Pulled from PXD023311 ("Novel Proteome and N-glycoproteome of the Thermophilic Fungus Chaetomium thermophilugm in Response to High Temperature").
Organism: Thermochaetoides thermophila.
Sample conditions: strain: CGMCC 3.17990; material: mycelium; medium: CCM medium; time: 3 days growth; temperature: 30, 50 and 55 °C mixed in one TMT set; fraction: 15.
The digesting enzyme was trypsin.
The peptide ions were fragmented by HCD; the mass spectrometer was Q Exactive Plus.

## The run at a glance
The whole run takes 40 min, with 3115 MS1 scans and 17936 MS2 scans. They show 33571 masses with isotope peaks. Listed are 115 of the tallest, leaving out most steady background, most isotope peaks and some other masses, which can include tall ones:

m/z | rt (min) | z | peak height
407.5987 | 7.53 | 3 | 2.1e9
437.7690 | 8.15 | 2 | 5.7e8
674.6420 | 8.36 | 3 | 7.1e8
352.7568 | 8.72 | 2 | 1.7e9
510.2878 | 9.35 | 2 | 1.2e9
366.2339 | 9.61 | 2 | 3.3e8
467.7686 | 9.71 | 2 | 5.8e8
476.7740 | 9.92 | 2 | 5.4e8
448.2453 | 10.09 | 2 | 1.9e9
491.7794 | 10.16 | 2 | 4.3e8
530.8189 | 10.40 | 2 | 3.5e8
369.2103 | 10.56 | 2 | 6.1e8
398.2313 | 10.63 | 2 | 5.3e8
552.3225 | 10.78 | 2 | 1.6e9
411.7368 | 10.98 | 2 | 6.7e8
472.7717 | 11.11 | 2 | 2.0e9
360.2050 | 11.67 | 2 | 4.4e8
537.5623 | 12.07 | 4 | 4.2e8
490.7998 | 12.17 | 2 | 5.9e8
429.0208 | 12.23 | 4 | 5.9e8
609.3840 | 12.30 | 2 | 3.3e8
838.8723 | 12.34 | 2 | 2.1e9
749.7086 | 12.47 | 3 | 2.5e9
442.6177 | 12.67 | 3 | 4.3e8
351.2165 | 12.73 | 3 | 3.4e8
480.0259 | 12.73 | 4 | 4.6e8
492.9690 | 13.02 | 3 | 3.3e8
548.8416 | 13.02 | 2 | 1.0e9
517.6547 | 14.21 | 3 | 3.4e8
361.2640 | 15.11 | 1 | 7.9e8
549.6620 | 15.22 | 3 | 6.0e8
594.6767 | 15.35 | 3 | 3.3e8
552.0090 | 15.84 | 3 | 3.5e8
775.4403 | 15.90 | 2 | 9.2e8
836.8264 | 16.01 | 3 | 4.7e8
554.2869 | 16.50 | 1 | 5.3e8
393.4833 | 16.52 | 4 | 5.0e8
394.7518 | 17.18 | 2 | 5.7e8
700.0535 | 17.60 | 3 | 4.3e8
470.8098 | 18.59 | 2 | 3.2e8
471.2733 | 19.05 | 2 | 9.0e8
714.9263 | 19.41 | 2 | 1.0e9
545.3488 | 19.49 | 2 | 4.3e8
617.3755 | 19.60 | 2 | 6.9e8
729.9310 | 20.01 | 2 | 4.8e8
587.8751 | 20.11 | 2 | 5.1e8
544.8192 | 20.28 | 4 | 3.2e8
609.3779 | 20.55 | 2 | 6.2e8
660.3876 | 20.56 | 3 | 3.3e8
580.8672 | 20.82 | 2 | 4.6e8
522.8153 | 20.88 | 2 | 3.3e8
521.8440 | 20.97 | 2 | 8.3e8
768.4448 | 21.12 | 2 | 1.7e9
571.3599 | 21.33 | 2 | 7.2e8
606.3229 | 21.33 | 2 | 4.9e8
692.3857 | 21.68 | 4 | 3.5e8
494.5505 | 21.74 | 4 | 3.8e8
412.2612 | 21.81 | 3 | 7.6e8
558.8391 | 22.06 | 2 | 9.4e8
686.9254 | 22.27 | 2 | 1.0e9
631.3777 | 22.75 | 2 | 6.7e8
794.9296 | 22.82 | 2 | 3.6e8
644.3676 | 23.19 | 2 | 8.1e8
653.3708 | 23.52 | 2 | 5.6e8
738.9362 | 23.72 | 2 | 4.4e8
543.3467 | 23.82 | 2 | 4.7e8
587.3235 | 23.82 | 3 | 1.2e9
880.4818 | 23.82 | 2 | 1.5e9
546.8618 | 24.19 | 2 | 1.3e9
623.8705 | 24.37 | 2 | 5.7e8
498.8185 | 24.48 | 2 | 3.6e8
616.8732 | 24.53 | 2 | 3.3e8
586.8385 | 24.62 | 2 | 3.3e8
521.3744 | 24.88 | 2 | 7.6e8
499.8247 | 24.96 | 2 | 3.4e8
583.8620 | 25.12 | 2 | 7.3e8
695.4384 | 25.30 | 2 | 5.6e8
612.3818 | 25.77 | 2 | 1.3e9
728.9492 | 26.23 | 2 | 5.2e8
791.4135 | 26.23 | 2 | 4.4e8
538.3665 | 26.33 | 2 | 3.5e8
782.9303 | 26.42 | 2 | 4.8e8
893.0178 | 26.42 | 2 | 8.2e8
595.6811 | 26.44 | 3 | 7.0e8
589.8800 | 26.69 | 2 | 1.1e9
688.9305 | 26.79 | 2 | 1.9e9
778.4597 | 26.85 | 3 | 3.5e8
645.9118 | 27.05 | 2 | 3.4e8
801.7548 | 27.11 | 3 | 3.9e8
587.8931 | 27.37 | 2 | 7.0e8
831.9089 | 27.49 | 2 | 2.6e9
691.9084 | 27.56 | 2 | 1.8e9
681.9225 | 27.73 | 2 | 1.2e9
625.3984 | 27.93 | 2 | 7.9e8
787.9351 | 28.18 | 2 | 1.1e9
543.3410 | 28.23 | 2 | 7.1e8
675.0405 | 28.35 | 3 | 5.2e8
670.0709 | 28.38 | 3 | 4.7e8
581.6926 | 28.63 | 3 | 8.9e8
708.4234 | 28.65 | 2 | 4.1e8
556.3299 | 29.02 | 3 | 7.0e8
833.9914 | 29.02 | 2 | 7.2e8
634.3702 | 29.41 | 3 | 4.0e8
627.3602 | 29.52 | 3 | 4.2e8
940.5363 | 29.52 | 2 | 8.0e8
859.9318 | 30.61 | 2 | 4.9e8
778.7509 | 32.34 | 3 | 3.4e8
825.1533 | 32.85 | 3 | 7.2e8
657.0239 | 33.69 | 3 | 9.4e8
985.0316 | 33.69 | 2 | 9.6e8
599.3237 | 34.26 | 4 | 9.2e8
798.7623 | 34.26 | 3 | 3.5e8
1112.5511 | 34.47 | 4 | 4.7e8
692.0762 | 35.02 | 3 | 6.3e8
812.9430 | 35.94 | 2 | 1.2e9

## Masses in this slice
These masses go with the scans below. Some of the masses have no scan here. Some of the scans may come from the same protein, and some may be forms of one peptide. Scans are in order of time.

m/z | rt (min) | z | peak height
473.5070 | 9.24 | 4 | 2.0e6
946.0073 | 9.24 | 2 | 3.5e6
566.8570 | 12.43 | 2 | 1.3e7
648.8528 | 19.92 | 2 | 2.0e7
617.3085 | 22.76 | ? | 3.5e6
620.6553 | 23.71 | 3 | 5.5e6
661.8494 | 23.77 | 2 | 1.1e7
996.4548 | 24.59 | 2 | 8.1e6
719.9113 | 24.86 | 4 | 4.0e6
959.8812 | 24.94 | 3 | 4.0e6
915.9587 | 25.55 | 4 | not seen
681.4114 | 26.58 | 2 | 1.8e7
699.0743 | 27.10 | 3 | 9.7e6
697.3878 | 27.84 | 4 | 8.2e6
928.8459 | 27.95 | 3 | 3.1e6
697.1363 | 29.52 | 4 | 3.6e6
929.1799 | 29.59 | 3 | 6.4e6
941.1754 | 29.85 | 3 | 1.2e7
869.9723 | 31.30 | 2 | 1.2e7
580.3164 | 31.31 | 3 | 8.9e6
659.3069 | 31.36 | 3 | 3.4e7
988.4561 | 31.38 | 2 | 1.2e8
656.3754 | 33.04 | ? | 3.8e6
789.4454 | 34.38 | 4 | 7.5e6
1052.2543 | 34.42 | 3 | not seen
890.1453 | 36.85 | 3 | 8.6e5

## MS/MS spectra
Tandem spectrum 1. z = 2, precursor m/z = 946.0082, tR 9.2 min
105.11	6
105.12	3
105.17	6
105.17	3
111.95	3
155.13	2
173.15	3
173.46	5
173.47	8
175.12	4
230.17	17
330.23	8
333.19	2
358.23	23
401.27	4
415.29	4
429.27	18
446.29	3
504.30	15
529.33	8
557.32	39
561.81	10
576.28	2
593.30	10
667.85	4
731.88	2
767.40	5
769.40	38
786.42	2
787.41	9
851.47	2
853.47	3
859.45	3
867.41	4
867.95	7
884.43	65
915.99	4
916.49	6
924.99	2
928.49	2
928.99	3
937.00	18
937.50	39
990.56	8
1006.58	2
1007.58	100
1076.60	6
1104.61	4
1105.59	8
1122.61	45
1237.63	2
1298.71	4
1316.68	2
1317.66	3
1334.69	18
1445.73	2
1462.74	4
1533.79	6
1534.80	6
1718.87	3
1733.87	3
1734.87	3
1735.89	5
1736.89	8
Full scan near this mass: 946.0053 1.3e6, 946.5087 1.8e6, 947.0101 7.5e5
Best candidate: (+229.16)-QAQPDN(+0.98)GK(+229.16)PYSAR - 0.99
Explained peaks: 175.12 -> y1, 230.17 -> tag ion, 330.23 -> a1, 333.19 -> y3, 358.23 -> b1, 401.27 -> a2, 415.29 -> int. GK(+229.16), 429.27 -> b2, 504.30 -> y7²⁺, 529.33 -> a3, 557.32 -> b3, 561.81 -> y8²⁺, 576.28 -> y5-NH3, 593.30 -> y5, 667.85 -> y10²⁺, 731.88 -> y11²⁺, 767.40 -> y12²⁺, 769.40 -> b5, 867.41 -> b6-NH3, 884.43 -> b6, 937.00 -> parent-H2O²⁺, 937.50 -> parent-NH3²⁺, 990.56 -> y7-NH3, 1007.58 -> y7, 1104.61 -> y8-H2O, 1105.59 -> y8-NH3, 1122.61 -> y8, 1237.63 -> y9, 1298.71 -> b8, 1316.68 -> y10-H2O, 1317.66 -> y10-NH3, 1334.69 -> y10, 1445.73 -> y11-NH3, 1462.74 -> y11, 1533.79 -> y12, 1534.80 -> y12 13C

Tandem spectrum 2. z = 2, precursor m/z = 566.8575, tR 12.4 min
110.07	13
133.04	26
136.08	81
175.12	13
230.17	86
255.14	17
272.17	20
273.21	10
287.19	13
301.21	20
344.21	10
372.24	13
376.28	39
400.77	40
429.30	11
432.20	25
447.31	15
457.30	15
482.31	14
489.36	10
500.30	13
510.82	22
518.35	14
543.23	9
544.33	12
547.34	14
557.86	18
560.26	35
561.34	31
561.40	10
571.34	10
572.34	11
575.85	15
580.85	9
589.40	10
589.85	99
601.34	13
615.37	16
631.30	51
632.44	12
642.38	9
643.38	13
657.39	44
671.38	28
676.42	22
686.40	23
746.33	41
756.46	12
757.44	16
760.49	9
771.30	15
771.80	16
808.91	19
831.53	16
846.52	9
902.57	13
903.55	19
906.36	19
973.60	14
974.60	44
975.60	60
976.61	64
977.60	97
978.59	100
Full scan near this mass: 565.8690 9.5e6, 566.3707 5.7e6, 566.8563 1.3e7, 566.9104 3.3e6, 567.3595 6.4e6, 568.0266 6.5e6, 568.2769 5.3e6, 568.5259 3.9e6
Best candidate: (+229.16)-GGLSAAAK(+229.16) - 0.90
Explained peaks: 230.17 -> tag ion, 287.19 -> b1, 344.21 -> b2, 376.28 -> y1, 429.30 -> a3, 447.31 -> y2, 457.30 -> b3, 518.35 -> y3, 544.33 -> b4, 557.86 -> parent-H2O²⁺, 615.37 -> b5, 676.42 -> y5, 686.40 -> b6, 757.44 -> b7, 846.52 -> y7

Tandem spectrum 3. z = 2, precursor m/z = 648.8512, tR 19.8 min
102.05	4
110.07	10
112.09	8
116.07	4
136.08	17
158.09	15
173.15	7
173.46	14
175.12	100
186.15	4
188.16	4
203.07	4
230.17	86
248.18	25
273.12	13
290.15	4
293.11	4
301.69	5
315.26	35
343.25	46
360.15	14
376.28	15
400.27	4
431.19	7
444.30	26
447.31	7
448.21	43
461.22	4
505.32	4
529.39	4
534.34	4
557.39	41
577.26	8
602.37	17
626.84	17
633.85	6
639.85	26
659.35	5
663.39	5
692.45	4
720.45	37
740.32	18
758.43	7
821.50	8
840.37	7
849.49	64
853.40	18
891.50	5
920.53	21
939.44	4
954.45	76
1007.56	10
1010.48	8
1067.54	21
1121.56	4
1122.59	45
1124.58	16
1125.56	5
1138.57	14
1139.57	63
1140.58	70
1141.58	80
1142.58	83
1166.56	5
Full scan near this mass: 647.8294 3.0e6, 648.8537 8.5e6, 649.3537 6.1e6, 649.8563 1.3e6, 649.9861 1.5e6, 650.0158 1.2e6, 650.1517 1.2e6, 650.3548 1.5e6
Best candidate: (+229.16)-ITLYEASDR - 0.99
Explained peaks: 102.05 -> Imm-E, 112.09 -> Imm-R-NH3, 136.08 -> Imm-Y, 158.09 -> y1-NH3, 175.12 -> y1, 203.07 -> int. SD, 230.17 -> tag ion, 273.12 -> y2-NH3, 290.15 -> y2, 293.11 -> int. YE, 315.26 -> a1, 343.25 -> b1, 360.15 -> y3-NH3, 431.19 -> y4-NH3, 444.30 -> b2, 448.21 -> y4, 529.39 -> a3, 557.39 -> b3, 577.26 -> y5, 639.85 -> parent-H2O²⁺, 692.45 -> a4, 720.45 -> b4, 740.32 -> y6, 821.50 -> a5, 849.49 -> b5, 853.40 -> y7, 920.53 -> b6, 954.45 -> y8, 1007.56 -> b7, 1122.59 -> b8

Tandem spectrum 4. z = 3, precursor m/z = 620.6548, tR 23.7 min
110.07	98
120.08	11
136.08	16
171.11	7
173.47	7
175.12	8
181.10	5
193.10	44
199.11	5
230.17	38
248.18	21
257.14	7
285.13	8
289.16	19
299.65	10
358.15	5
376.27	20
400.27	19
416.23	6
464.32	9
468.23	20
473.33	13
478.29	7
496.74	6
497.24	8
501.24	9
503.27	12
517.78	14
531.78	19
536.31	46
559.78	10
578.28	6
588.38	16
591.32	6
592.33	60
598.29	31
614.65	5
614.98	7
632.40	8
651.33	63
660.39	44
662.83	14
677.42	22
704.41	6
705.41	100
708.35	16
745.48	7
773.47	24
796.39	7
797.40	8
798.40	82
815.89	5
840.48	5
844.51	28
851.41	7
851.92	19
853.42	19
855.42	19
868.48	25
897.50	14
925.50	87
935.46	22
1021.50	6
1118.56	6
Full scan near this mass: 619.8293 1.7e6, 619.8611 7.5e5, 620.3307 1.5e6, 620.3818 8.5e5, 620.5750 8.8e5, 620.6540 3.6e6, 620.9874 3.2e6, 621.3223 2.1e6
Best candidate: (+229.16)-FTNLYH(+57.02)FDC(+57.02)K(+229.16) - 0.40 or another sequence or form - 0.60
Explained peaks: 110.07 -> Imm-H, 120.08 -> Imm-F, 136.08 -> Imm-Y, 230.17 -> tag ion, 358.15 -> int. YH(+57.02), 376.27 -> y1, 478.29 -> b2, 496.74 -> y5²⁺, 531.78 -> b6²⁺, 536.31 -> y2, 578.28 -> y6²⁺, 592.33 -> b3, 614.65 -> parent-H2O³⁺, 614.98 -> parent-NH3³⁺, 651.33 -> y3, 662.83 -> b8²⁺, 677.42 -> a4, 705.41 -> b4, 798.40 -> y4, 840.48 -> a5, 868.48 -> b5

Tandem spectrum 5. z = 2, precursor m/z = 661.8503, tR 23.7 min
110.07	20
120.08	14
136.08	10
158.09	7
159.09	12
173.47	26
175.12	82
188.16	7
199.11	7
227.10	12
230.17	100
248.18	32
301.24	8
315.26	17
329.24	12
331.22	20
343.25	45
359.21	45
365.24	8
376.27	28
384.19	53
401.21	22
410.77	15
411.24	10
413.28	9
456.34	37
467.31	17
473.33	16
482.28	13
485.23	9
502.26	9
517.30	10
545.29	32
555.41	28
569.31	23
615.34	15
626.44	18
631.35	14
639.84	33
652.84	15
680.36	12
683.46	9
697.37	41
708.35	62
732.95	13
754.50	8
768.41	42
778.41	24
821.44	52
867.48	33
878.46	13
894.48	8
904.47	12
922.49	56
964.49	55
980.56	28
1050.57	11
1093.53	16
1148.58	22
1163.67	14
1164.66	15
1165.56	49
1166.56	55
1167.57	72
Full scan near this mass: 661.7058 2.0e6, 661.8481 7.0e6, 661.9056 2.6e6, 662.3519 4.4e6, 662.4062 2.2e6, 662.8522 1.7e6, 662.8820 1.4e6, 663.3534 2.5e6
Best candidate: (+229.16)-EWYLTPER - 0.99
Explained peaks: 136.08 -> Imm-Y, 158.09 -> y1-NH3, 159.09 -> Imm-W, 175.12 -> y1, 230.17 -> tag ion, 331.22 -> a1, 359.21 -> b1, 384.19 -> y3-NH3, 401.21 -> y3, 485.23 -> y4-NH3, 502.26 -> y4, 517.30 -> a2, 545.29 -> b2, 615.34 -> y5, 652.84 -> parent-H2O²⁺, 680.36 -> a3, 708.35 -> b3, 778.41 -> y6, 821.44 -> b4, 904.47 -> b5-H2O, 922.49 -> b5, 964.49 -> y7, 1148.58 -> b7

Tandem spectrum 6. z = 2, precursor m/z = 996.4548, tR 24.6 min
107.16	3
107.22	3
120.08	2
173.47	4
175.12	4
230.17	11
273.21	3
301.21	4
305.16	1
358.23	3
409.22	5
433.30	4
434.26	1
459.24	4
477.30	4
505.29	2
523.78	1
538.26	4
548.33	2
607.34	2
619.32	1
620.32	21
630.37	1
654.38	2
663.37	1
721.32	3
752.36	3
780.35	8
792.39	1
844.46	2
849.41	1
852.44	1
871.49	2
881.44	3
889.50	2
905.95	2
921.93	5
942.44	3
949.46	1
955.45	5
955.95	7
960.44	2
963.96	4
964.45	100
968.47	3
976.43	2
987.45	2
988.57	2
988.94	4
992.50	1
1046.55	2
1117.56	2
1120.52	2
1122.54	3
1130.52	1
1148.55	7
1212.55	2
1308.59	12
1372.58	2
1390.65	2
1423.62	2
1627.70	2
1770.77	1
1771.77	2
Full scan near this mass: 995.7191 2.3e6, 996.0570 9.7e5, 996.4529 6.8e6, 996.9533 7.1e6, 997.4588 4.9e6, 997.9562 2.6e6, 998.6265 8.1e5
Best candidate: (+229.16)-AGFDC(+57.02)PM(+15.99)STLEESFR - 0.99
Explained peaks: 120.08 -> Imm-F, 175.12 -> y1, 230.17 -> tag ion, 273.21 -> a1, 301.21 -> b1, 305.16 -> y2-NH3, 358.23 -> b2, 409.22 -> y3, 477.30 -> a3, 505.29 -> b3, 538.26 -> y4, 620.32 -> b4, 752.36 -> a5, 780.35 -> b5, 881.44 -> y7, 960.44 -> b7-CH4SO, 964.45 -> parent-CH4SO²⁺, 968.47 -> y8, 987.45 -> parent-H2O²⁺, 1148.55 -> y10-CH4SO, 1308.59 -> y11-CH4SO, 1372.58 -> y11, 1390.65 -> b11-CH4SO, 1423.62 -> y12-CH4SO, 1627.70 -> y14-CH4SO

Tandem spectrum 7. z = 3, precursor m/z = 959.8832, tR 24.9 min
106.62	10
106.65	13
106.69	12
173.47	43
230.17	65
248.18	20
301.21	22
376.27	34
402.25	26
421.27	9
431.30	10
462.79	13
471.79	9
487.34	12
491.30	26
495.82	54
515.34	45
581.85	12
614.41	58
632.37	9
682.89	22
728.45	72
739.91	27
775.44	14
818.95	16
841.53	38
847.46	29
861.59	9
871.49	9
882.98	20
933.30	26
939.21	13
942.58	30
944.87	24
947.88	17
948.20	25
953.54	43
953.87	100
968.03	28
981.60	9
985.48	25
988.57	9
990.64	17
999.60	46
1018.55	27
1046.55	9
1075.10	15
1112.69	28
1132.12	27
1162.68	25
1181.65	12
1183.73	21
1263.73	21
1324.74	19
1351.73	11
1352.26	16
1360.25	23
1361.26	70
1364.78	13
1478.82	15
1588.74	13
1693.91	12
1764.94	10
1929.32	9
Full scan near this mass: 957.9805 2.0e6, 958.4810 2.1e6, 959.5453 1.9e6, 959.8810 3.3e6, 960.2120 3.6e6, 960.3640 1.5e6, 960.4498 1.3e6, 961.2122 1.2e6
Best candidate: (+229.16)-ATLVNLTGLAGSANTTGDEQK(+229.16)K(+229.16) as its M+1 isotope - 0.99
Explained peaks: 230.17 -> tag ion, 301.21 -> b1, 376.27 -> y1, 402.25 -> b2, 431.30 -> y3²⁺, 487.34 -> a3, 495.82 -> y4²⁺, 515.34 -> b3, 581.85 -> y6²⁺, 614.41 -> b4, 632.37 -> y7²⁺, 682.89 -> y8²⁺, 728.45 -> b5, 739.91 -> y9²⁺, 775.44 -> y10²⁺, 818.95 -> y11²⁺, 841.53 -> b6, 847.46 -> y12²⁺, 861.59 -> y3, 882.98 -> y13²⁺, 942.58 -> b7, 953.54 -> parent-H2O³⁺, 953.87 -> parent-NH3³⁺, 968.03 -> y15²⁺, 981.60 -> b8-H2O, 990.64 -> y4, 999.60 -> b8, 1018.55 -> y16²⁺, 1075.10 -> y17²⁺, 1112.69 -> b9, 1132.12 -> y18²⁺, 1162.68 -> y6, 1181.65 -> y19²⁺, 1183.73 -> b10, 1263.73 -> y7, 1364.78 -> y8, 1478.82 -> y9, 1693.91 -> y12, 1764.94 -> y13

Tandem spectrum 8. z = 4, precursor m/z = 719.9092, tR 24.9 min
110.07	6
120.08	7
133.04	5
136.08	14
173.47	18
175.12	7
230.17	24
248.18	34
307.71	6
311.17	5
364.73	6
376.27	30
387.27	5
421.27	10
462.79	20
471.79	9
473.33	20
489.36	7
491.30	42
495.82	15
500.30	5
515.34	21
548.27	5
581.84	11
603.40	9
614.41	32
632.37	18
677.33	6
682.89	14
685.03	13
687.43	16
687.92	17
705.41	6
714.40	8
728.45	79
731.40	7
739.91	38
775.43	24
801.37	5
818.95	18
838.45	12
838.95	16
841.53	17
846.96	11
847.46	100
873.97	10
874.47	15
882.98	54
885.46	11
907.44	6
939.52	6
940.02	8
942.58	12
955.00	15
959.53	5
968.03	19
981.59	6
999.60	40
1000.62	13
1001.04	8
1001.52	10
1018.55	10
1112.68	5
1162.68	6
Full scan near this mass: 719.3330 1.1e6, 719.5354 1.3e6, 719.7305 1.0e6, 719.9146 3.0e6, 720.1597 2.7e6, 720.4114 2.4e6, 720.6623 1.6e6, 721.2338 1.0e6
Best candidate: (+229.16)-ATLVNLTGLAGSANTTGDEQK(+229.16)K(+229.16) - 0.99
Explained peaks: 230.17 -> tag ion, 376.27 -> y1, 495.82 -> y4²⁺, 515.34 -> b3, 581.84 -> y6²⁺, 614.41 -> b4, 632.37 -> y7²⁺, 682.89 -> y8²⁺, 728.45 -> b5, 731.40 -> y9-NH3²⁺, 739.91 -> y9²⁺, 775.43 -> y10²⁺, 818.95 -> y11²⁺, 838.45 -> y12-H2O²⁺, 838.95 -> y12-NH3²⁺, 841.53 -> b6, 847.46 -> y12²⁺, 873.97 -> y13-H2O²⁺, 874.47 -> y13-NH3²⁺, 882.98 -> y13²⁺, 939.52 -> y14²⁺, 940.02 -> y14²⁺ 13C, 942.58 -> b7, 968.03 -> y15²⁺, 981.59 -> b8-H2O, 999.60 -> b8, 1018.55 -> y16²⁺, 1112.68 -> b9, 1162.68 -> y6

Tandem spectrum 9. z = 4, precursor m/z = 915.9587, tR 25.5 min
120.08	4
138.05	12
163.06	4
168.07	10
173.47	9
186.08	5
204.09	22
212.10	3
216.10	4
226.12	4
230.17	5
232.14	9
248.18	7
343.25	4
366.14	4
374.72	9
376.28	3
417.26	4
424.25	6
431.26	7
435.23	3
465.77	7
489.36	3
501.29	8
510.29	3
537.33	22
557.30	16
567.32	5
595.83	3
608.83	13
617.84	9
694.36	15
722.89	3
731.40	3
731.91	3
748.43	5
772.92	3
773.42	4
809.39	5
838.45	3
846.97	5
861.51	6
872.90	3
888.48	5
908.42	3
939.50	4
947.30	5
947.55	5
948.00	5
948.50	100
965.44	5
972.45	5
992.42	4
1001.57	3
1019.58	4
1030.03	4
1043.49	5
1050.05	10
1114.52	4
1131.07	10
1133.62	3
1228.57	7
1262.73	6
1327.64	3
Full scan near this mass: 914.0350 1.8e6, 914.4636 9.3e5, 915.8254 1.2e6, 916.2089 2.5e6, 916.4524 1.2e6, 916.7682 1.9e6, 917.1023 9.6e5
Best candidate: (+229.16)-GHLPNISANTLNTAVNAETGEVNAAYDHPLDGR - 0.99
Explained peaks: 212.10 -> int. PN, 216.10 -> int. NT, 230.17 -> tag ion, 232.14 -> y2, 374.72 -> b5²⁺, 424.25 -> b2, 431.26 -> b6²⁺, 465.77 -> b7-H2O²⁺, 501.29 -> b8-H2O²⁺, 510.29 -> b8²⁺, 537.33 -> b3, 557.30 -> y5, 567.32 -> b9²⁺, 608.83 -> b10-H2O²⁺, 617.84 -> b10²⁺, 694.36 -> y6, 722.89 -> b12-NH3²⁺, 731.40 -> b12²⁺, 731.91 -> b12²⁺ 13C, 748.43 -> b5, 772.92 -> b13-H2O²⁺, 773.42 -> b13-H2O²⁺ 13C, 809.39 -> y7, 861.51 -> b6, 972.45 -> y8, 1001.57 -> b8-H2O, 1019.58 -> b8, 1043.49 -> y9, 1114.52 -> y10, 1133.62 -> b9, 1228.57 -> y11, 1327.64 -> y12

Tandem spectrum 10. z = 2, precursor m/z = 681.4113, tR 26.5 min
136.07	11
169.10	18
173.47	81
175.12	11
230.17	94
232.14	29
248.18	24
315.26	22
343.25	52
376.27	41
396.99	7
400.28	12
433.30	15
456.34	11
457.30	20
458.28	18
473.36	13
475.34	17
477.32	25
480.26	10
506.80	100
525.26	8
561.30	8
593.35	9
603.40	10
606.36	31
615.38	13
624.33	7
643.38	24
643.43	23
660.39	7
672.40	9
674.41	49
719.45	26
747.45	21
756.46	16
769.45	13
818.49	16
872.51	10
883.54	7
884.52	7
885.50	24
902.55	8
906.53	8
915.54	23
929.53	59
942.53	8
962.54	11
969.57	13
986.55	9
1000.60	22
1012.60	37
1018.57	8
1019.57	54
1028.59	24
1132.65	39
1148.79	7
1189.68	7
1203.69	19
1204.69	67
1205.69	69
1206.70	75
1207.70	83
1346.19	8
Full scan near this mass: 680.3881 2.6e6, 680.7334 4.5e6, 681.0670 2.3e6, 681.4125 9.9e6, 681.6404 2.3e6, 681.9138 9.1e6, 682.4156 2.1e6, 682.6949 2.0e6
Best candidate: (+229.16)-LGGWIETK(+229.16) - 0.99
Explained peaks: 230.17 -> tag ion, 315.26 -> a1, 343.25 -> b1, 376.27 -> y1, 400.28 -> b2, 457.30 -> b3, 477.32 -> y2, 606.36 -> y3, 672.40 -> parent-H2O²⁺, 719.45 -> y4, 756.46 -> b5, 885.50 -> b6, 962.54 -> y6, 986.55 -> b7, 1019.57 -> y7

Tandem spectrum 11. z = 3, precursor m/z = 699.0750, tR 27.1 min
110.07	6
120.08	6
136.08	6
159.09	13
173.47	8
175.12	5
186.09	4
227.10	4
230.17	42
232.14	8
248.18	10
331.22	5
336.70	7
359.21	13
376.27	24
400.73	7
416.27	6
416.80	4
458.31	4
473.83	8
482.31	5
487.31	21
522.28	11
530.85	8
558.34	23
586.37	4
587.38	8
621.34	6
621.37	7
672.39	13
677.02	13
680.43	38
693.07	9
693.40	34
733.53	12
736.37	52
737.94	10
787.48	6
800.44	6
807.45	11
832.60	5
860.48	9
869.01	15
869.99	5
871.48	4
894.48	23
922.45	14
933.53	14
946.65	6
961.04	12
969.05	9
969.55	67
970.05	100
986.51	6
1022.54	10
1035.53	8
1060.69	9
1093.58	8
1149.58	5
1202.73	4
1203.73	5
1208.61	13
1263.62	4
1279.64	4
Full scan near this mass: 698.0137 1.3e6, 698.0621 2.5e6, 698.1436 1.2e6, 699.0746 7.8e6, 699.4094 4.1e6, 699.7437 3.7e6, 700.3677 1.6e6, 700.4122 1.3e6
Best candidate: (+229.16)-EYVDWLNNVK(+229.16)K(+229.16) - 0.99
Explained peaks: 136.08 -> Imm-Y, 159.09 -> Imm-W, 230.17 -> tag ion, 331.22 -> a1, 359.21 -> b1, 376.27 -> y1, 416.80 -> y3²⁺, 473.83 -> y4²⁺, 522.28 -> b2, 530.85 -> y5²⁺, 587.38 -> y6²⁺, 621.34 -> b3, 680.43 -> y7²⁺, 693.07 -> parent-H2O³⁺, 693.40 -> parent-NH3³⁺, 733.53 -> y2, 736.37 -> b4, 737.94 -> y8²⁺, 787.48 -> y9²⁺, 832.60 -> y3, 860.48 -> b10²⁺, 869.01 -> y10²⁺, 922.45 -> b5, 946.65 -> y4, 1035.53 -> b6, 1060.69 -> y5, 1149.58 -> b7, 1263.62 -> b8

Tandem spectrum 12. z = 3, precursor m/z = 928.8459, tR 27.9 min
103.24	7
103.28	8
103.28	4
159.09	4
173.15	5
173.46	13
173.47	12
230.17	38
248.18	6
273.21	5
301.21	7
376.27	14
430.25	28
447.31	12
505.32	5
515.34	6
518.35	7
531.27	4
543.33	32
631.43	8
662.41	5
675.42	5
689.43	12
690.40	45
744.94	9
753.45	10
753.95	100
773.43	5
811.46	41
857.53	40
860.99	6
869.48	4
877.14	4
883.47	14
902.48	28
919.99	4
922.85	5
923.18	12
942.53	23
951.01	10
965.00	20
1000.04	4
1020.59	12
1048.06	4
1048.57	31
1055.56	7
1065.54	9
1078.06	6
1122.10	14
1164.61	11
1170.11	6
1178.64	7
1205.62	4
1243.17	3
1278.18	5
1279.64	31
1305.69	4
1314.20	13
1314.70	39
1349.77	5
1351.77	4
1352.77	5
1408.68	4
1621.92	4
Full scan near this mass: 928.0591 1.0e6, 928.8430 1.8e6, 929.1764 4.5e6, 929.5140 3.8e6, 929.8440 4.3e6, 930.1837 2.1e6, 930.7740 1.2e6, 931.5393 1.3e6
Best candidate: (+229.16)-AEIFPDYVNEK(+229.16)YPELAAK(+229.16) - 0.90
Explained peaks: 230.17 -> tag ion, 273.21 -> a1, 301.21 -> b1, 376.27 -> y1, 430.25 -> b2, 447.31 -> y2, 515.34 -> a3, 518.35 -> y3, 543.33 -> b3, 631.43 -> y4, 662.41 -> a4, 689.43 -> y8²⁺, 690.40 -> b4, 744.94 -> y9-H2O²⁺, 753.95 -> y9²⁺, 857.53 -> y6, 902.48 -> b6, 922.85 -> parent-H2O³⁺, 923.18 -> parent-NH3³⁺, 1020.59 -> y7, 1065.54 -> b7, 1164.61 -> b8

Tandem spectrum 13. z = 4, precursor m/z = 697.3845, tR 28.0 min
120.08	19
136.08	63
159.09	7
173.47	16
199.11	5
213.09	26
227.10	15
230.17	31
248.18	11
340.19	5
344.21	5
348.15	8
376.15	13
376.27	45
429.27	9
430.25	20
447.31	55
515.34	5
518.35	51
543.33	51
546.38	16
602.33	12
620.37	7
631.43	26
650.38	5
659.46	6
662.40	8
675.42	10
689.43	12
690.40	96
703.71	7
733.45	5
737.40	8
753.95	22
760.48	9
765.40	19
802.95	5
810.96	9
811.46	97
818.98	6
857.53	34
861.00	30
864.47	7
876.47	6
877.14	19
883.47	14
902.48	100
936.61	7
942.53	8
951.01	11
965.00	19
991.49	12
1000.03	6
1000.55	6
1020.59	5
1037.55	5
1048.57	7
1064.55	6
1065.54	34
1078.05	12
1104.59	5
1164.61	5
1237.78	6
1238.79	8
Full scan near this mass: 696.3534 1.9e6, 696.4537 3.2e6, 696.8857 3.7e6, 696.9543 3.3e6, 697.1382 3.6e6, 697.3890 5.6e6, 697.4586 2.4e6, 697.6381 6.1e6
Best candidate: (+229.16)-AEIFPDYVN(+0.98)EK(+229.16)YPELAAK(+229.16) as its M+1 isotope - 0.90
Explained peaks: 120.08 -> Imm-F, 136.08 -> Imm-Y, 199.11 -> int. PE-CO, 213.09 -> int. PD, 227.10 -> int. PE, 230.17 -> tag ion, 340.19 -> int. PEL, 376.15 -> int. PDY, 376.27 -> y1, 429.27 -> y6²⁺, 430.25 -> b2, 447.31 -> y2, 515.34 -> a3, 518.35 -> y3, 543.33 -> b3, 602.33 -> int. N(+0.98)EK(+229.16), 631.43 -> y4, 662.40 -> a4, 689.43 -> y8²⁺, 690.40 -> b4, 753.95 -> y9²⁺, 760.48 -> y5, 765.40 -> int. N(+0.98)EK(+229.16)Y, 802.95 -> y10-NH3²⁺, 811.46 -> y10²⁺, 857.53 -> y6, 861.00 -> y11²⁺, 883.47 -> b11²⁺, 902.48 -> b6, 942.53 -> y12²⁺, 965.00 -> b12²⁺, 1020.59 -> y7, 1037.55 -> a7, 1048.57 -> y14²⁺, 1065.54 -> b7, 1078.05 -> b14²⁺, 1164.61 -> b8

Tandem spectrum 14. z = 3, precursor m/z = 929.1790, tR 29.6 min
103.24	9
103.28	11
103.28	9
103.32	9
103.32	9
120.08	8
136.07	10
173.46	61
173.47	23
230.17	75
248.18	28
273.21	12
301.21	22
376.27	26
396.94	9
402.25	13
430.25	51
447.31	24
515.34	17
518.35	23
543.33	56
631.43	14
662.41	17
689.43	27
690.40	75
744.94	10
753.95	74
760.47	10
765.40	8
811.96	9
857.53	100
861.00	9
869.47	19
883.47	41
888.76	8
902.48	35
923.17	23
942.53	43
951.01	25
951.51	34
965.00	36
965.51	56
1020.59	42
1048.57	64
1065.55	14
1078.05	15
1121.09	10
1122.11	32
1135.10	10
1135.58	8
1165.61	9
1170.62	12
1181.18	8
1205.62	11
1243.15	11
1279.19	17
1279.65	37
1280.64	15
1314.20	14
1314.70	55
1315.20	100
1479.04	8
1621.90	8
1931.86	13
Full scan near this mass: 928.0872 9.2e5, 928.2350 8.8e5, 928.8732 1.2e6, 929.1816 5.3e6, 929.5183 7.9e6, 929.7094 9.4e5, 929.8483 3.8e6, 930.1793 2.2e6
Relative to scan 12, the neutral mass is about 1.00 Da heavier. Shared peaks include that scan's y1, y2, y3, y4, y6, y7, y8²⁺ and y9²⁺.
Best candidate: (+229.16)-AEIFPDYVN(+0.98)EK(+229.16)YPELAAK(+229.16) - 0.99
Explained peaks: 120.08 -> Imm-F, 136.07 -> Imm-Y, 230.17 -> tag ion, 273.21 -> a1, 301.21 -> b1, 376.27 -> y1, 402.25 -> a2, 430.25 -> b2, 447.31 -> y2, 515.34 -> a3, 518.35 -> y3, 543.33 -> b3, 631.43 -> y4, 662.41 -> a4, 689.43 -> y8²⁺, 690.40 -> b4, 744.94 -> y9-H2O²⁺, 753.95 -> y9²⁺, 760.47 -> y5, 857.53 -> y6, 861.00 -> y11²⁺, 883.47 -> b11²⁺, 902.48 -> b6, 923.17 -> parent-H2O³⁺, 942.53 -> y12²⁺, 965.00 -> b12²⁺, 965.51 -> b12²⁺ 13C, 1020.59 -> y7, 1048.57 -> y14²⁺, 1065.55 -> b7, 1078.05 -> b14²⁺, 1122.11 -> y15²⁺, 1205.62 -> b17²⁺, 1243.15 -> y17²⁺, 1279.65 -> b9, 1621.90 -> y10

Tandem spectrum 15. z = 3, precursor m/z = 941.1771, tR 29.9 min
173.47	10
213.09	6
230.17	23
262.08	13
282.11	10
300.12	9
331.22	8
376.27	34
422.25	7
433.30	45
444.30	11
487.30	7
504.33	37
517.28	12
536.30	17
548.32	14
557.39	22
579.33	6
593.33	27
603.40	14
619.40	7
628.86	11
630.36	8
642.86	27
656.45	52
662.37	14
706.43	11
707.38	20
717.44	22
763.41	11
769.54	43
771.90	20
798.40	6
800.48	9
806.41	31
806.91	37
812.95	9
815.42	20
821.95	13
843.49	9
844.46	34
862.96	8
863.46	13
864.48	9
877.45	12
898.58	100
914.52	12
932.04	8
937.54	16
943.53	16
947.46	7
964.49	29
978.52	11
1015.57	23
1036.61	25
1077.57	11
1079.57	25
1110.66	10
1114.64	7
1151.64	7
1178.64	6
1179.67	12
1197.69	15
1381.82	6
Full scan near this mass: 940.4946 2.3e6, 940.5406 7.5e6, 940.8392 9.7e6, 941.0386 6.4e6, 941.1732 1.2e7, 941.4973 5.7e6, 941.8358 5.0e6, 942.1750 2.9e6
Best candidate: (+229.16)-ILYSHLDNVEESLLSNTNN(+0.98)GK(+229.16) as its M+2 isotope - 0.90
Explained peaks: 230.17 -> tag ion, 376.27 -> y1, 422.25 -> b5²⁺, 433.30 -> y2, 536.30 -> b7²⁺, 548.32 -> y3, 593.33 -> b8²⁺, 619.40 -> b3, 642.86 -> b9²⁺, 662.37 -> y4, 706.43 -> b4, 707.38 -> b10²⁺, 763.41 -> y5, 771.90 -> b11²⁺, 806.41 -> b12-H2O²⁺, 806.91 -> b12-H2O²⁺ 13C, 815.42 -> b12²⁺, 843.49 -> b5, 862.96 -> b13-H2O²⁺, 863.46 -> b13-H2O²⁺ 13C, 877.45 -> y6, 947.46 -> y7-NH3, 964.49 -> y7, 1077.57 -> y8, 1079.57 -> b17²⁺

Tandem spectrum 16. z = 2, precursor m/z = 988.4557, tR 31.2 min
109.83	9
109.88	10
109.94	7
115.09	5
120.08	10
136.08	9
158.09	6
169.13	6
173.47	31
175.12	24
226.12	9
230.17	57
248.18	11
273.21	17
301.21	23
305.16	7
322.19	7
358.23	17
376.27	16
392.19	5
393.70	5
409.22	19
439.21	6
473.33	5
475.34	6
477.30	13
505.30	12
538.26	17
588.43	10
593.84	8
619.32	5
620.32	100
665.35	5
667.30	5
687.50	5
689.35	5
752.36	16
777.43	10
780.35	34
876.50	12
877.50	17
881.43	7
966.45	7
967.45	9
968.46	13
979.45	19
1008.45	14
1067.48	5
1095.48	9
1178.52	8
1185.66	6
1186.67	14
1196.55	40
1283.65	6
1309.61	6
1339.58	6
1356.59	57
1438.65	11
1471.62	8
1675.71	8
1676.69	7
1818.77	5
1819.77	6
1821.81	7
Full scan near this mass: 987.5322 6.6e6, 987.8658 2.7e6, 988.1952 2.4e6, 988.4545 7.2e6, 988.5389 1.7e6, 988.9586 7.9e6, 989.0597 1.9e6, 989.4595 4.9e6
Compared with scan 6, this peptide measures about 16.00 Da lighter. Recurring here: that scan's b3, b4, b5, y1, y3, y4, y7 and y8. Shifted by that mass: scan 6's y11 to 1356.59.
Best candidate: (+229.16)-AGFDC(+57.02)PMSTLEESFR - 0.99
Explained peaks: 120.08 -> Imm-F, 158.09 -> y1-NH3, 175.12 -> y1, 230.17 -> tag ion, 273.21 -> a1, 301.21 -> b1, 305.16 -> y2-NH3, 322.19 -> y2, 358.23 -> b2, 392.19 -> y3-NH3, 409.22 -> y3, 477.30 -> a3, 505.30 -> b3, 538.26 -> y4, 620.32 -> b4, 667.30 -> y5, 752.36 -> a5, 780.35 -> b5, 881.43 -> y7, 968.46 -> y8, 979.45 -> parent-H2O²⁺, 1008.45 -> b7, 1067.48 -> a8, 1095.48 -> b8, 1178.52 -> b9-H2O, 1196.55 -> y10, 1309.61 -> b10, 1356.59 -> y11, 1438.65 -> b11, 1471.62 -> y12, 1675.71 -> y14

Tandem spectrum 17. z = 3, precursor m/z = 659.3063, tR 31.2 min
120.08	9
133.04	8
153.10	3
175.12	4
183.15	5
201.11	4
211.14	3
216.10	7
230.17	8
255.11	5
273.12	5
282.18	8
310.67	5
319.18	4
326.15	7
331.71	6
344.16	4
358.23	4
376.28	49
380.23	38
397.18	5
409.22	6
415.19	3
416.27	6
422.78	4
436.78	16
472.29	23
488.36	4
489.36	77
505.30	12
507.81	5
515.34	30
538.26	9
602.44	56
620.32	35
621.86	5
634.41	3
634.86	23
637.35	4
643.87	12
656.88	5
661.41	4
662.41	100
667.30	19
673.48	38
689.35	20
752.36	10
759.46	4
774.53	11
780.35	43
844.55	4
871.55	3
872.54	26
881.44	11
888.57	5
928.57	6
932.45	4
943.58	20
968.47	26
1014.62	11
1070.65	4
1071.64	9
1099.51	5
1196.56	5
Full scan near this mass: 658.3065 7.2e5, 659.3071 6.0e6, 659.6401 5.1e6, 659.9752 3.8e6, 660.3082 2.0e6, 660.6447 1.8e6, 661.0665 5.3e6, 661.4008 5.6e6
The same neutral mass as scan 16, at another charge and at about the same time. Recurring here: that scan's b5, y1, y3, y4, y5, y7, y8 and y10.
Best candidate: (+229.16)-AGFDC(+57.02)PMSTLEESFR - 0.99
Explained peaks: 120.08 -> Imm-F, 133.04 -> Imm-C(cam), 175.12 -> y1, 230.17 -> tag ion, 358.23 -> b2, 409.22 -> y3, 505.30 -> b3, 538.26 -> y4, 620.32 -> b4, 667.30 -> y5, 752.36 -> a5, 780.35 -> b5, 881.44 -> y7, 968.47 -> y8, 1099.51 -> y9, 1196.56 -> y10

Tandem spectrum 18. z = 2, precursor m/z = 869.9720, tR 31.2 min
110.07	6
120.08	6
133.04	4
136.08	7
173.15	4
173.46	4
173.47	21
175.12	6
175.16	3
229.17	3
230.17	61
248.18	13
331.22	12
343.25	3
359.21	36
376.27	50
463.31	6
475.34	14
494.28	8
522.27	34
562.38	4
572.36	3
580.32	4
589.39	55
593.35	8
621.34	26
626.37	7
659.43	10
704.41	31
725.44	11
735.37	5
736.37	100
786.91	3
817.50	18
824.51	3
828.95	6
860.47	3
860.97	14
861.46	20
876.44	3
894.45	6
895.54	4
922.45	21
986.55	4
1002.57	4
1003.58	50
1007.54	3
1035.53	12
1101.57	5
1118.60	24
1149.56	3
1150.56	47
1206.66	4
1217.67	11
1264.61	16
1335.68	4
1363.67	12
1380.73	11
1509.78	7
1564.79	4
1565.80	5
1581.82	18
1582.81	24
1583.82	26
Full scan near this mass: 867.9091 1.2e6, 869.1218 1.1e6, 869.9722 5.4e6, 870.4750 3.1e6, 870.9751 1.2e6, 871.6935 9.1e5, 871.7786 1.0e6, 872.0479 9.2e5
Against scan 11, this peptide measures about 356.27 Da lighter. Shared peaks include that scan's b1, b2, b3, b4, b5, b6 and y1. Shifted by that mass: scan 11's y5 to 704.41 (y4 here).
Best candidate: (+229.16)-EYVDWLN(+0.98)NVK(+229.16) - 0.99
Explained peaks: 136.08 -> Imm-Y, 230.17 -> tag ion, 331.22 -> a1, 359.21 -> b1, 376.27 -> y1, 475.34 -> y2, 494.28 -> a2, 522.27 -> b2, 572.36 -> y3-NH3, 589.39 -> y3, 593.35 -> a3, 621.34 -> b3, 704.41 -> y4, 736.37 -> b4, 817.50 -> y5, 860.97 -> parent-H2O²⁺, 861.46 -> parent-NH3²⁺, 894.45 -> a5, 922.45 -> b5, 986.55 -> y6-NH3, 1003.58 -> y6, 1007.54 -> a6, 1035.53 -> b6, 1101.57 -> y7-NH3, 1118.60 -> y7, 1150.56 -> b7, 1217.67 -> y8, 1264.61 -> b8, 1335.68 -> a9, 1363.67 -> b9, 1380.73 -> y9

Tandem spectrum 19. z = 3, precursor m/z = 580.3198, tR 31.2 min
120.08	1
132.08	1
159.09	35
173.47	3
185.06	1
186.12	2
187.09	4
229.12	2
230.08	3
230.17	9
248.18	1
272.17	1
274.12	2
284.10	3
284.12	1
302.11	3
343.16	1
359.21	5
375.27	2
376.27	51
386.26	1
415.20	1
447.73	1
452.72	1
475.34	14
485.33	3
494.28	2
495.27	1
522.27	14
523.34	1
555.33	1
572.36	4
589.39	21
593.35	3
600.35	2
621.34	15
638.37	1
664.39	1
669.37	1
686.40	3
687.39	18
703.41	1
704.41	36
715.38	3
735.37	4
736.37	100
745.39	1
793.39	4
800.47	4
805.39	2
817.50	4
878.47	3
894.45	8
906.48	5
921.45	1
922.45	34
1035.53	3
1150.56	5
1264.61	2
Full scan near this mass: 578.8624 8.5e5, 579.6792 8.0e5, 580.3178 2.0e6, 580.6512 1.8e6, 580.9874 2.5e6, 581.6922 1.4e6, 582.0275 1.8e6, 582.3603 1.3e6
The same neutral mass as scan 18, at another charge and at about the same time. The peaks in common include scan 18's b6, b7, b8, y1, y2, y3, y4 and y5.
Best candidate: (+229.16)-EYVDWLN(+0.98)NVK(+229.16) - 0.99
Explained peaks: 159.09 -> Imm-W, 229.12 -> int. LN(+0.98), 230.08 -> int. N(+0.98)N, 230.17 -> tag ion, 274.12 -> int. DW-CO, 302.11 -> int. DW, 343.16 -> int. LN(+0.98)N, 359.21 -> b1, 376.27 -> y1, 415.20 -> int. DWL, 475.34 -> y2, 494.28 -> a2, 522.27 -> b2, 572.36 -> y3-NH3, 589.39 -> y3, 593.35 -> a3, 621.34 -> b3, 686.40 -> y4-H2O, 687.39 -> y4-NH3, 704.41 -> y4, 736.37 -> b4, 800.47 -> y5-NH3, 817.50 -> y5, 894.45 -> a5, 922.45 -> b5, 1035.53 -> b6, 1150.56 -> b7, 1264.61 -> b8

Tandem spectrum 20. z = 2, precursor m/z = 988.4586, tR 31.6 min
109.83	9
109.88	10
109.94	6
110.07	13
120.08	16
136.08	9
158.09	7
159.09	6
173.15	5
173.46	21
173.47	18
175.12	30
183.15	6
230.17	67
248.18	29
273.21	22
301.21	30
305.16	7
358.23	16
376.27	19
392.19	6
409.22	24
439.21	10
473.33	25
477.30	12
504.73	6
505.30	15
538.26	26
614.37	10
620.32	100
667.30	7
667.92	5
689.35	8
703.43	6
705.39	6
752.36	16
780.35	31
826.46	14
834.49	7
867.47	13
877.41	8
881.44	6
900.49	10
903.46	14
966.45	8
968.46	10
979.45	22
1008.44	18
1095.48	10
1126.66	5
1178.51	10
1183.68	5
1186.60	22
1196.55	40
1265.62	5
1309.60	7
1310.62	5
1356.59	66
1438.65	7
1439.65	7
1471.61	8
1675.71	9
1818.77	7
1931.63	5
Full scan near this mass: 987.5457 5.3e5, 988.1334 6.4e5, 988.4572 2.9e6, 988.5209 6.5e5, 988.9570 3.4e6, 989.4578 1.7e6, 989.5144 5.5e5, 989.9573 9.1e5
Same neutral mass as scan 17, in a different charge state and at about the same time. The peaks in common include that scan's b5, y1, y3, y4, y5, y7, y8 and y10.
Best candidate: (+229.16)-AGFDC(+57.02)PMSTLEESFR - 0.99
Explained peaks: 120.08 -> Imm-F, 158.09 -> y1-NH3, 175.12 -> y1, 230.17 -> tag ion, 273.21 -> a1, 301.21 -> b1, 305.16 -> y2-NH3, 358.23 -> b2, 392.19 -> y3-NH3, 409.22 -> y3, 477.30 -> a3, 505.30 -> b3, 538.26 -> y4, 620.32 -> b4, 667.30 -> y5, 752.36 -> a5, 780.35 -> b5, 877.41 -> b6, 881.44 -> y7, 968.46 -> y8, 979.45 -> parent-H2O²⁺, 1008.44 -> b7, 1095.48 -> b8, 1178.51 -> b9-H2O, 1196.55 -> y10, 1309.60 -> b10, 1356.59 -> y11, 1438.65 -> b11, 1439.65 -> b11 13C, 1471.61 -> y12, 1675.71 -> y14

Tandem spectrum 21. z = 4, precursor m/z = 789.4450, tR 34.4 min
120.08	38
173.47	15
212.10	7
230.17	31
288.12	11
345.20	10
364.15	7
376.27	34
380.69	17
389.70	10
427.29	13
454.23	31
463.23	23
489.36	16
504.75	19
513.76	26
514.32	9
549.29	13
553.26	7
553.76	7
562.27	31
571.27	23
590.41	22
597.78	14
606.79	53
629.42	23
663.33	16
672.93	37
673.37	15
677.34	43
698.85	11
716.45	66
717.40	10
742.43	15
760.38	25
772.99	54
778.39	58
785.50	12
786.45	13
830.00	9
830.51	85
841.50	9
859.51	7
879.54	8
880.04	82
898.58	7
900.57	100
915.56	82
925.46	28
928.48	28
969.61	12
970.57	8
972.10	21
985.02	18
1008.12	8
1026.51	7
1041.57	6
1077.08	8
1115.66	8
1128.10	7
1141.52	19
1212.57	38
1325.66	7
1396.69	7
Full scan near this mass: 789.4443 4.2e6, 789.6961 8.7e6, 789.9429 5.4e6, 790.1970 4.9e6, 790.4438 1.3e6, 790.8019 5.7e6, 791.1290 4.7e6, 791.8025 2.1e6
Best candidate: (+229.16)-N(+0.98)GFQTFTDALAVDLSSK(+229.16)PNVTIK(+229.16) - 0.99
Explained peaks: 120.08 -> Imm-F, 212.10 -> int. PN, 230.17 -> tag ion, 288.12 -> int. TDA, 345.20 -> b1, 364.15 -> int. FTD, 376.27 -> y1, 489.36 -> y2, 549.29 -> b3, 590.41 -> y3, 629.42 -> y7²⁺, 672.93 -> y8²⁺, 677.34 -> b4, 716.45 -> y9²⁺, 760.38 -> b5-H2O, 772.99 -> y10²⁺, 778.39 -> b5, 785.50 -> y5-H2O, 830.51 -> y11²⁺, 880.04 -> y12²⁺, 900.57 -> y6, 915.56 -> y13²⁺, 925.46 -> b6, 972.10 -> y14²⁺, 1026.51 -> b7, 1115.66 -> y17²⁺, 1128.10 -> b17²⁺, 1212.57 -> b9, 1325.66 -> b10, 1396.69 -> b11

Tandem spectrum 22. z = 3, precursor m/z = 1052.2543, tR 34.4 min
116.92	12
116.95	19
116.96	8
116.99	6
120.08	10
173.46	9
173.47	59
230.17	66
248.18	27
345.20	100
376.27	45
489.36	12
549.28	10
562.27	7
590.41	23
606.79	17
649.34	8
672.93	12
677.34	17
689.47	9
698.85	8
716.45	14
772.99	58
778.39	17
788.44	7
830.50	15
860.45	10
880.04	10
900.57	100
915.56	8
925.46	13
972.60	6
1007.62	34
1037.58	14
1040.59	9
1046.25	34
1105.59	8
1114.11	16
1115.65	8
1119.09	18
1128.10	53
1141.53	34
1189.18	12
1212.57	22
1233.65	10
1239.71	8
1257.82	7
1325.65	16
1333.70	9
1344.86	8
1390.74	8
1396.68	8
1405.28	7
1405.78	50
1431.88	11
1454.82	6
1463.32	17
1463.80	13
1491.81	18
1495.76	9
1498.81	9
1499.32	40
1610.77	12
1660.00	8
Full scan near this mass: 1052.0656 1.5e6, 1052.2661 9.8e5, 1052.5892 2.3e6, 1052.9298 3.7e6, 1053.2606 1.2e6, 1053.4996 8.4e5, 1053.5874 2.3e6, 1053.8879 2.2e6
Same neutral mass as scan 21, at another charge and at about the same time. The peaks in common include that scan's y6, y8²⁺, y9²⁺, y10²⁺, y11²⁺, y12²⁺, y13²⁺ and y17²⁺.
Best candidate: (+229.16)-N(+0.98)GFQTFTDALAVDLSSK(+229.16)PNVTIK(+229.16) - 0.99
Explained peaks: 120.08 -> Imm-F, 230.17 -> tag ion, 345.20 -> b1, 376.27 -> y1, 489.36 -> y2, 549.28 -> b3, 590.41 -> y3, 672.93 -> y8²⁺, 677.34 -> b4, 689.47 -> y4, 716.45 -> y9²⁺, 772.99 -> y10²⁺, 778.39 -> b5, 830.50 -> y11²⁺, 880.04 -> y12²⁺, 900.57 -> y6, 915.56 -> y13²⁺, 925.46 -> b6, 1007.62 -> y15²⁺, 1046.25 -> parent-H2O³⁺, 1115.65 -> y17²⁺, 1119.09 -> b17-H2O²⁺, 1128.10 -> b17²⁺, 1141.53 -> b8, 1189.18 -> y18²⁺, 1212.57 -> b9, 1233.65 -> b19²⁺, 1239.71 -> y19²⁺, 1257.82 -> y7, 1325.65 -> b10, 1333.70 -> b21²⁺, 1344.86 -> y8, 1396.68 -> b11, 1405.78 -> y22²⁺, 1431.88 -> y9, 1495.76 -> b12, 1610.77 -> b13, 1660.00 -> y11

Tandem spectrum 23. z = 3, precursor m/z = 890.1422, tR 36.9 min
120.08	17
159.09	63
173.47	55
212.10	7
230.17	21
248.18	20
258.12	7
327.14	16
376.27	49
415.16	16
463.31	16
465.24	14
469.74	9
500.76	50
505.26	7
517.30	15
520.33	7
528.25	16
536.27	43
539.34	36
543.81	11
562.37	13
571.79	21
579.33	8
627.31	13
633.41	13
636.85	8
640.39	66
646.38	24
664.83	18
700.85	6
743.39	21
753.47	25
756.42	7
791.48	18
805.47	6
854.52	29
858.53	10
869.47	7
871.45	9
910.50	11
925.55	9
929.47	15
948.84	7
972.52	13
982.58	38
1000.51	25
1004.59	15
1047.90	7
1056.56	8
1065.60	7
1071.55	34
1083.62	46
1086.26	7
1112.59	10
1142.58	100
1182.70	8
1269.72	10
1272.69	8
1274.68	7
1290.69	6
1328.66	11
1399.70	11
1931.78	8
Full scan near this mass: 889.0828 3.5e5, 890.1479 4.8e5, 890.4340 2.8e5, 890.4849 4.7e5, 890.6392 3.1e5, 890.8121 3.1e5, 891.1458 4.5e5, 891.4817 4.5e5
Best candidate: (+229.16)-TWPEWAAAWASVTGATITYK(+229.16) - 0.99
Explained peaks: 159.09 -> Imm-W, 230.17 -> tag ion, 258.12 -> int. WA, 376.27 -> y1, 517.30 -> b2, 539.34 -> y2, 640.39 -> y3, 743.39 -> b4, 753.47 -> y4, 854.52 -> y5, 925.55 -> y6, 929.47 -> b5, 972.52 -> a6, 982.58 -> y7, 1000.51 -> b6, 1065.60 -> y8-H2O, 1071.55 -> b7, 1083.62 -> y8, 1142.58 -> b8, 1182.70 -> y9, 1269.72 -> y10, 1328.66 -> b9, 1399.70 -> b10

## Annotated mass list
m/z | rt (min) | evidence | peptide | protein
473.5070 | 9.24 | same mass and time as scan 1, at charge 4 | (+229.16)-QAQPDN(+0.98)GK(+229.16)PYSAR | Fructose-1,6-bisphosphatase (G0SAJ0)
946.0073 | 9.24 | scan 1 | (+229.16)-QAQPDN(+0.98)GK(+229.16)PYSAR | Fructose-1,6-bisphosphatase (G0SAJ0)
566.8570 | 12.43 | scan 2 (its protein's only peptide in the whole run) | (+229.16)-GGLSAAAK(+229.16) | Uncharacterized protein (G0S0W0) (rests on one peptide)
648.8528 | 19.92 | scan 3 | (+229.16)-ITLYEASDR | Amine oxidase domain-containing protein (G0SCL6)
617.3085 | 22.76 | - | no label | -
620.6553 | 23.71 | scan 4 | (+229.16)-FTNLYH(+57.02)FDC(+57.02)K(+229.16) (only a guess) | NmrA-like domain-containing protein (G0SFV9), if the peptide is right
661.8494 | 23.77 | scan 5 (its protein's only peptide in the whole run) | (+229.16)-EWYLTPER | Small ribosomal subunit protein mS35 mitochondrial conserved domain-containing protein (G0S998) (rests on one peptide)
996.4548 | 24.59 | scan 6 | (+229.16)-AGFDC(+57.02)PM(+15.99)STLEESFR | NmrA-like domain-containing protein (G0SFV9)
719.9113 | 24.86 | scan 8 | (+229.16)-ATLVNLTGLAGSANTTGDEQK(+229.16)K(+229.16) | Fructose-1,6-bisphosphatase (G0SAJ0)
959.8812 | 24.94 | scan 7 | (+229.16)-ATLVNLTGLAGSANTTGDEQK(+229.16)K(+229.16) as its M+1 isotope | Fructose-1,6-bisphosphatase (G0SAJ0)
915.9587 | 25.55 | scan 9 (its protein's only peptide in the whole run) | (+229.16)-GHLPNISANTLNTAVNAETGEVNAAYDHPLDGR | Aconitate hydratase, mitochondrial (G0SE79) (rests on one peptide)
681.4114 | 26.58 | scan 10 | (+229.16)-LGGWIETK(+229.16) | Amine oxidase domain-containing protein (G0SCL6)
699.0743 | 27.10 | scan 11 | (+229.16)-EYVDWLNNVK(+229.16)K(+229.16) | Uncharacterized protein (G0S2I4)
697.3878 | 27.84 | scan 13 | (+229.16)-AEIFPDYVN(+0.98)EK(+229.16)YPELAAK(+229.16) as its M+1 isotope | NmrA-like domain-containing protein (G0SFV9)
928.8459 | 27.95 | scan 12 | (+229.16)-AEIFPDYVNEK(+229.16)YPELAAK(+229.16) | NmrA-like domain-containing protein (G0SFV9)
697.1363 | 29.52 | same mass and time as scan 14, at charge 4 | (+229.16)-AEIFPDYVN(+0.98)EK(+229.16)YPELAAK(+229.16) | NmrA-like domain-containing protein (G0SFV9)
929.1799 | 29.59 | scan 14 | (+229.16)-AEIFPDYVN(+0.98)EK(+229.16)YPELAAK(+229.16) | NmrA-like domain-containing protein (G0SFV9)
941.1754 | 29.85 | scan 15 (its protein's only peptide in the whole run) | (+229.16)-ILYSHLDNVEESLLSNTNN(+0.98)GK(+229.16) as its M+2 isotope | Aconitate hydratase, mitochondrial (G0SE79) (rests on one peptide)
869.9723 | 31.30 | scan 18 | (+229.16)-EYVDWLN(+0.98)NVK(+229.16) | Uncharacterized protein (G0S2I4)
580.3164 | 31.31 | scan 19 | (+229.16)-EYVDWLN(+0.98)NVK(+229.16) | Uncharacterized protein (G0S2I4)
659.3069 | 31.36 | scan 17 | (+229.16)-AGFDC(+57.02)PMSTLEESFR | NmrA-like domain-containing protein (G0SFV9)
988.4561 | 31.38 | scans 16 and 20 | (+229.16)-AGFDC(+57.02)PMSTLEESFR | NmrA-like domain-containing protein (G0SFV9)
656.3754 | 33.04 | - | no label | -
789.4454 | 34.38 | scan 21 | (+229.16)-N(+0.98)GFQTFTDALAVDLSSK(+229.16)PNVTIK(+229.16) | Amine oxidase domain-containing protein (G0SCL6)
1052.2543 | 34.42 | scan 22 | (+229.16)-N(+0.98)GFQTFTDALAVDLSSK(+229.16)PNVTIK(+229.16) | Amine oxidase domain-containing protein (G0SCL6)
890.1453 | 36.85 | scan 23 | (+229.16)-TWPEWAAAWASVTGATITYK(+229.16) | NmrA-like domain-containing protein (G0SFV9)

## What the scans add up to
- Scans 1, 7 and 8: 2 peptides of Fructose-1,6-bisphosphatase (CTHT_0042460, G0SAJ0, Chaetomium thermophilum). These scans cover residues 61-82 and 243-255 of its 354 residues.
- Scans 3, 10, 21 and 22: 3 peptides of Amine oxidase domain-containing protein (CTHT_0057670, G0SCL6, Chaetomium thermophilum). These scans cover residues 94-110 and 347-369 of its 698 residues.
- Scans 6, 12, 13, 14, 16, 17, 20 and 23: 3 peptides of NmrA-like domain-containing protein (CTHT_0072310, G0SFV9, Chaetomium thermophilum). These scans cover residues 164-181, 261-280 and 327-341 of its 356 residues. Scan 4 may belong here too.
- Scans 9 and 15: 2 peptides of Aconitate hydratase, mitochondrial (CTHT_0062780, G0SE79, Chaetomium thermophilum). These scans cover residues 71-91 and 632-664 of its 812 residues.
- Scans 11, 18 and 19: 2 peptides of Uncharacterized protein (CTHT_0017340, G0S2I4, Chaetomium thermophilum). These scans cover residues 277-287 of its 291 residues.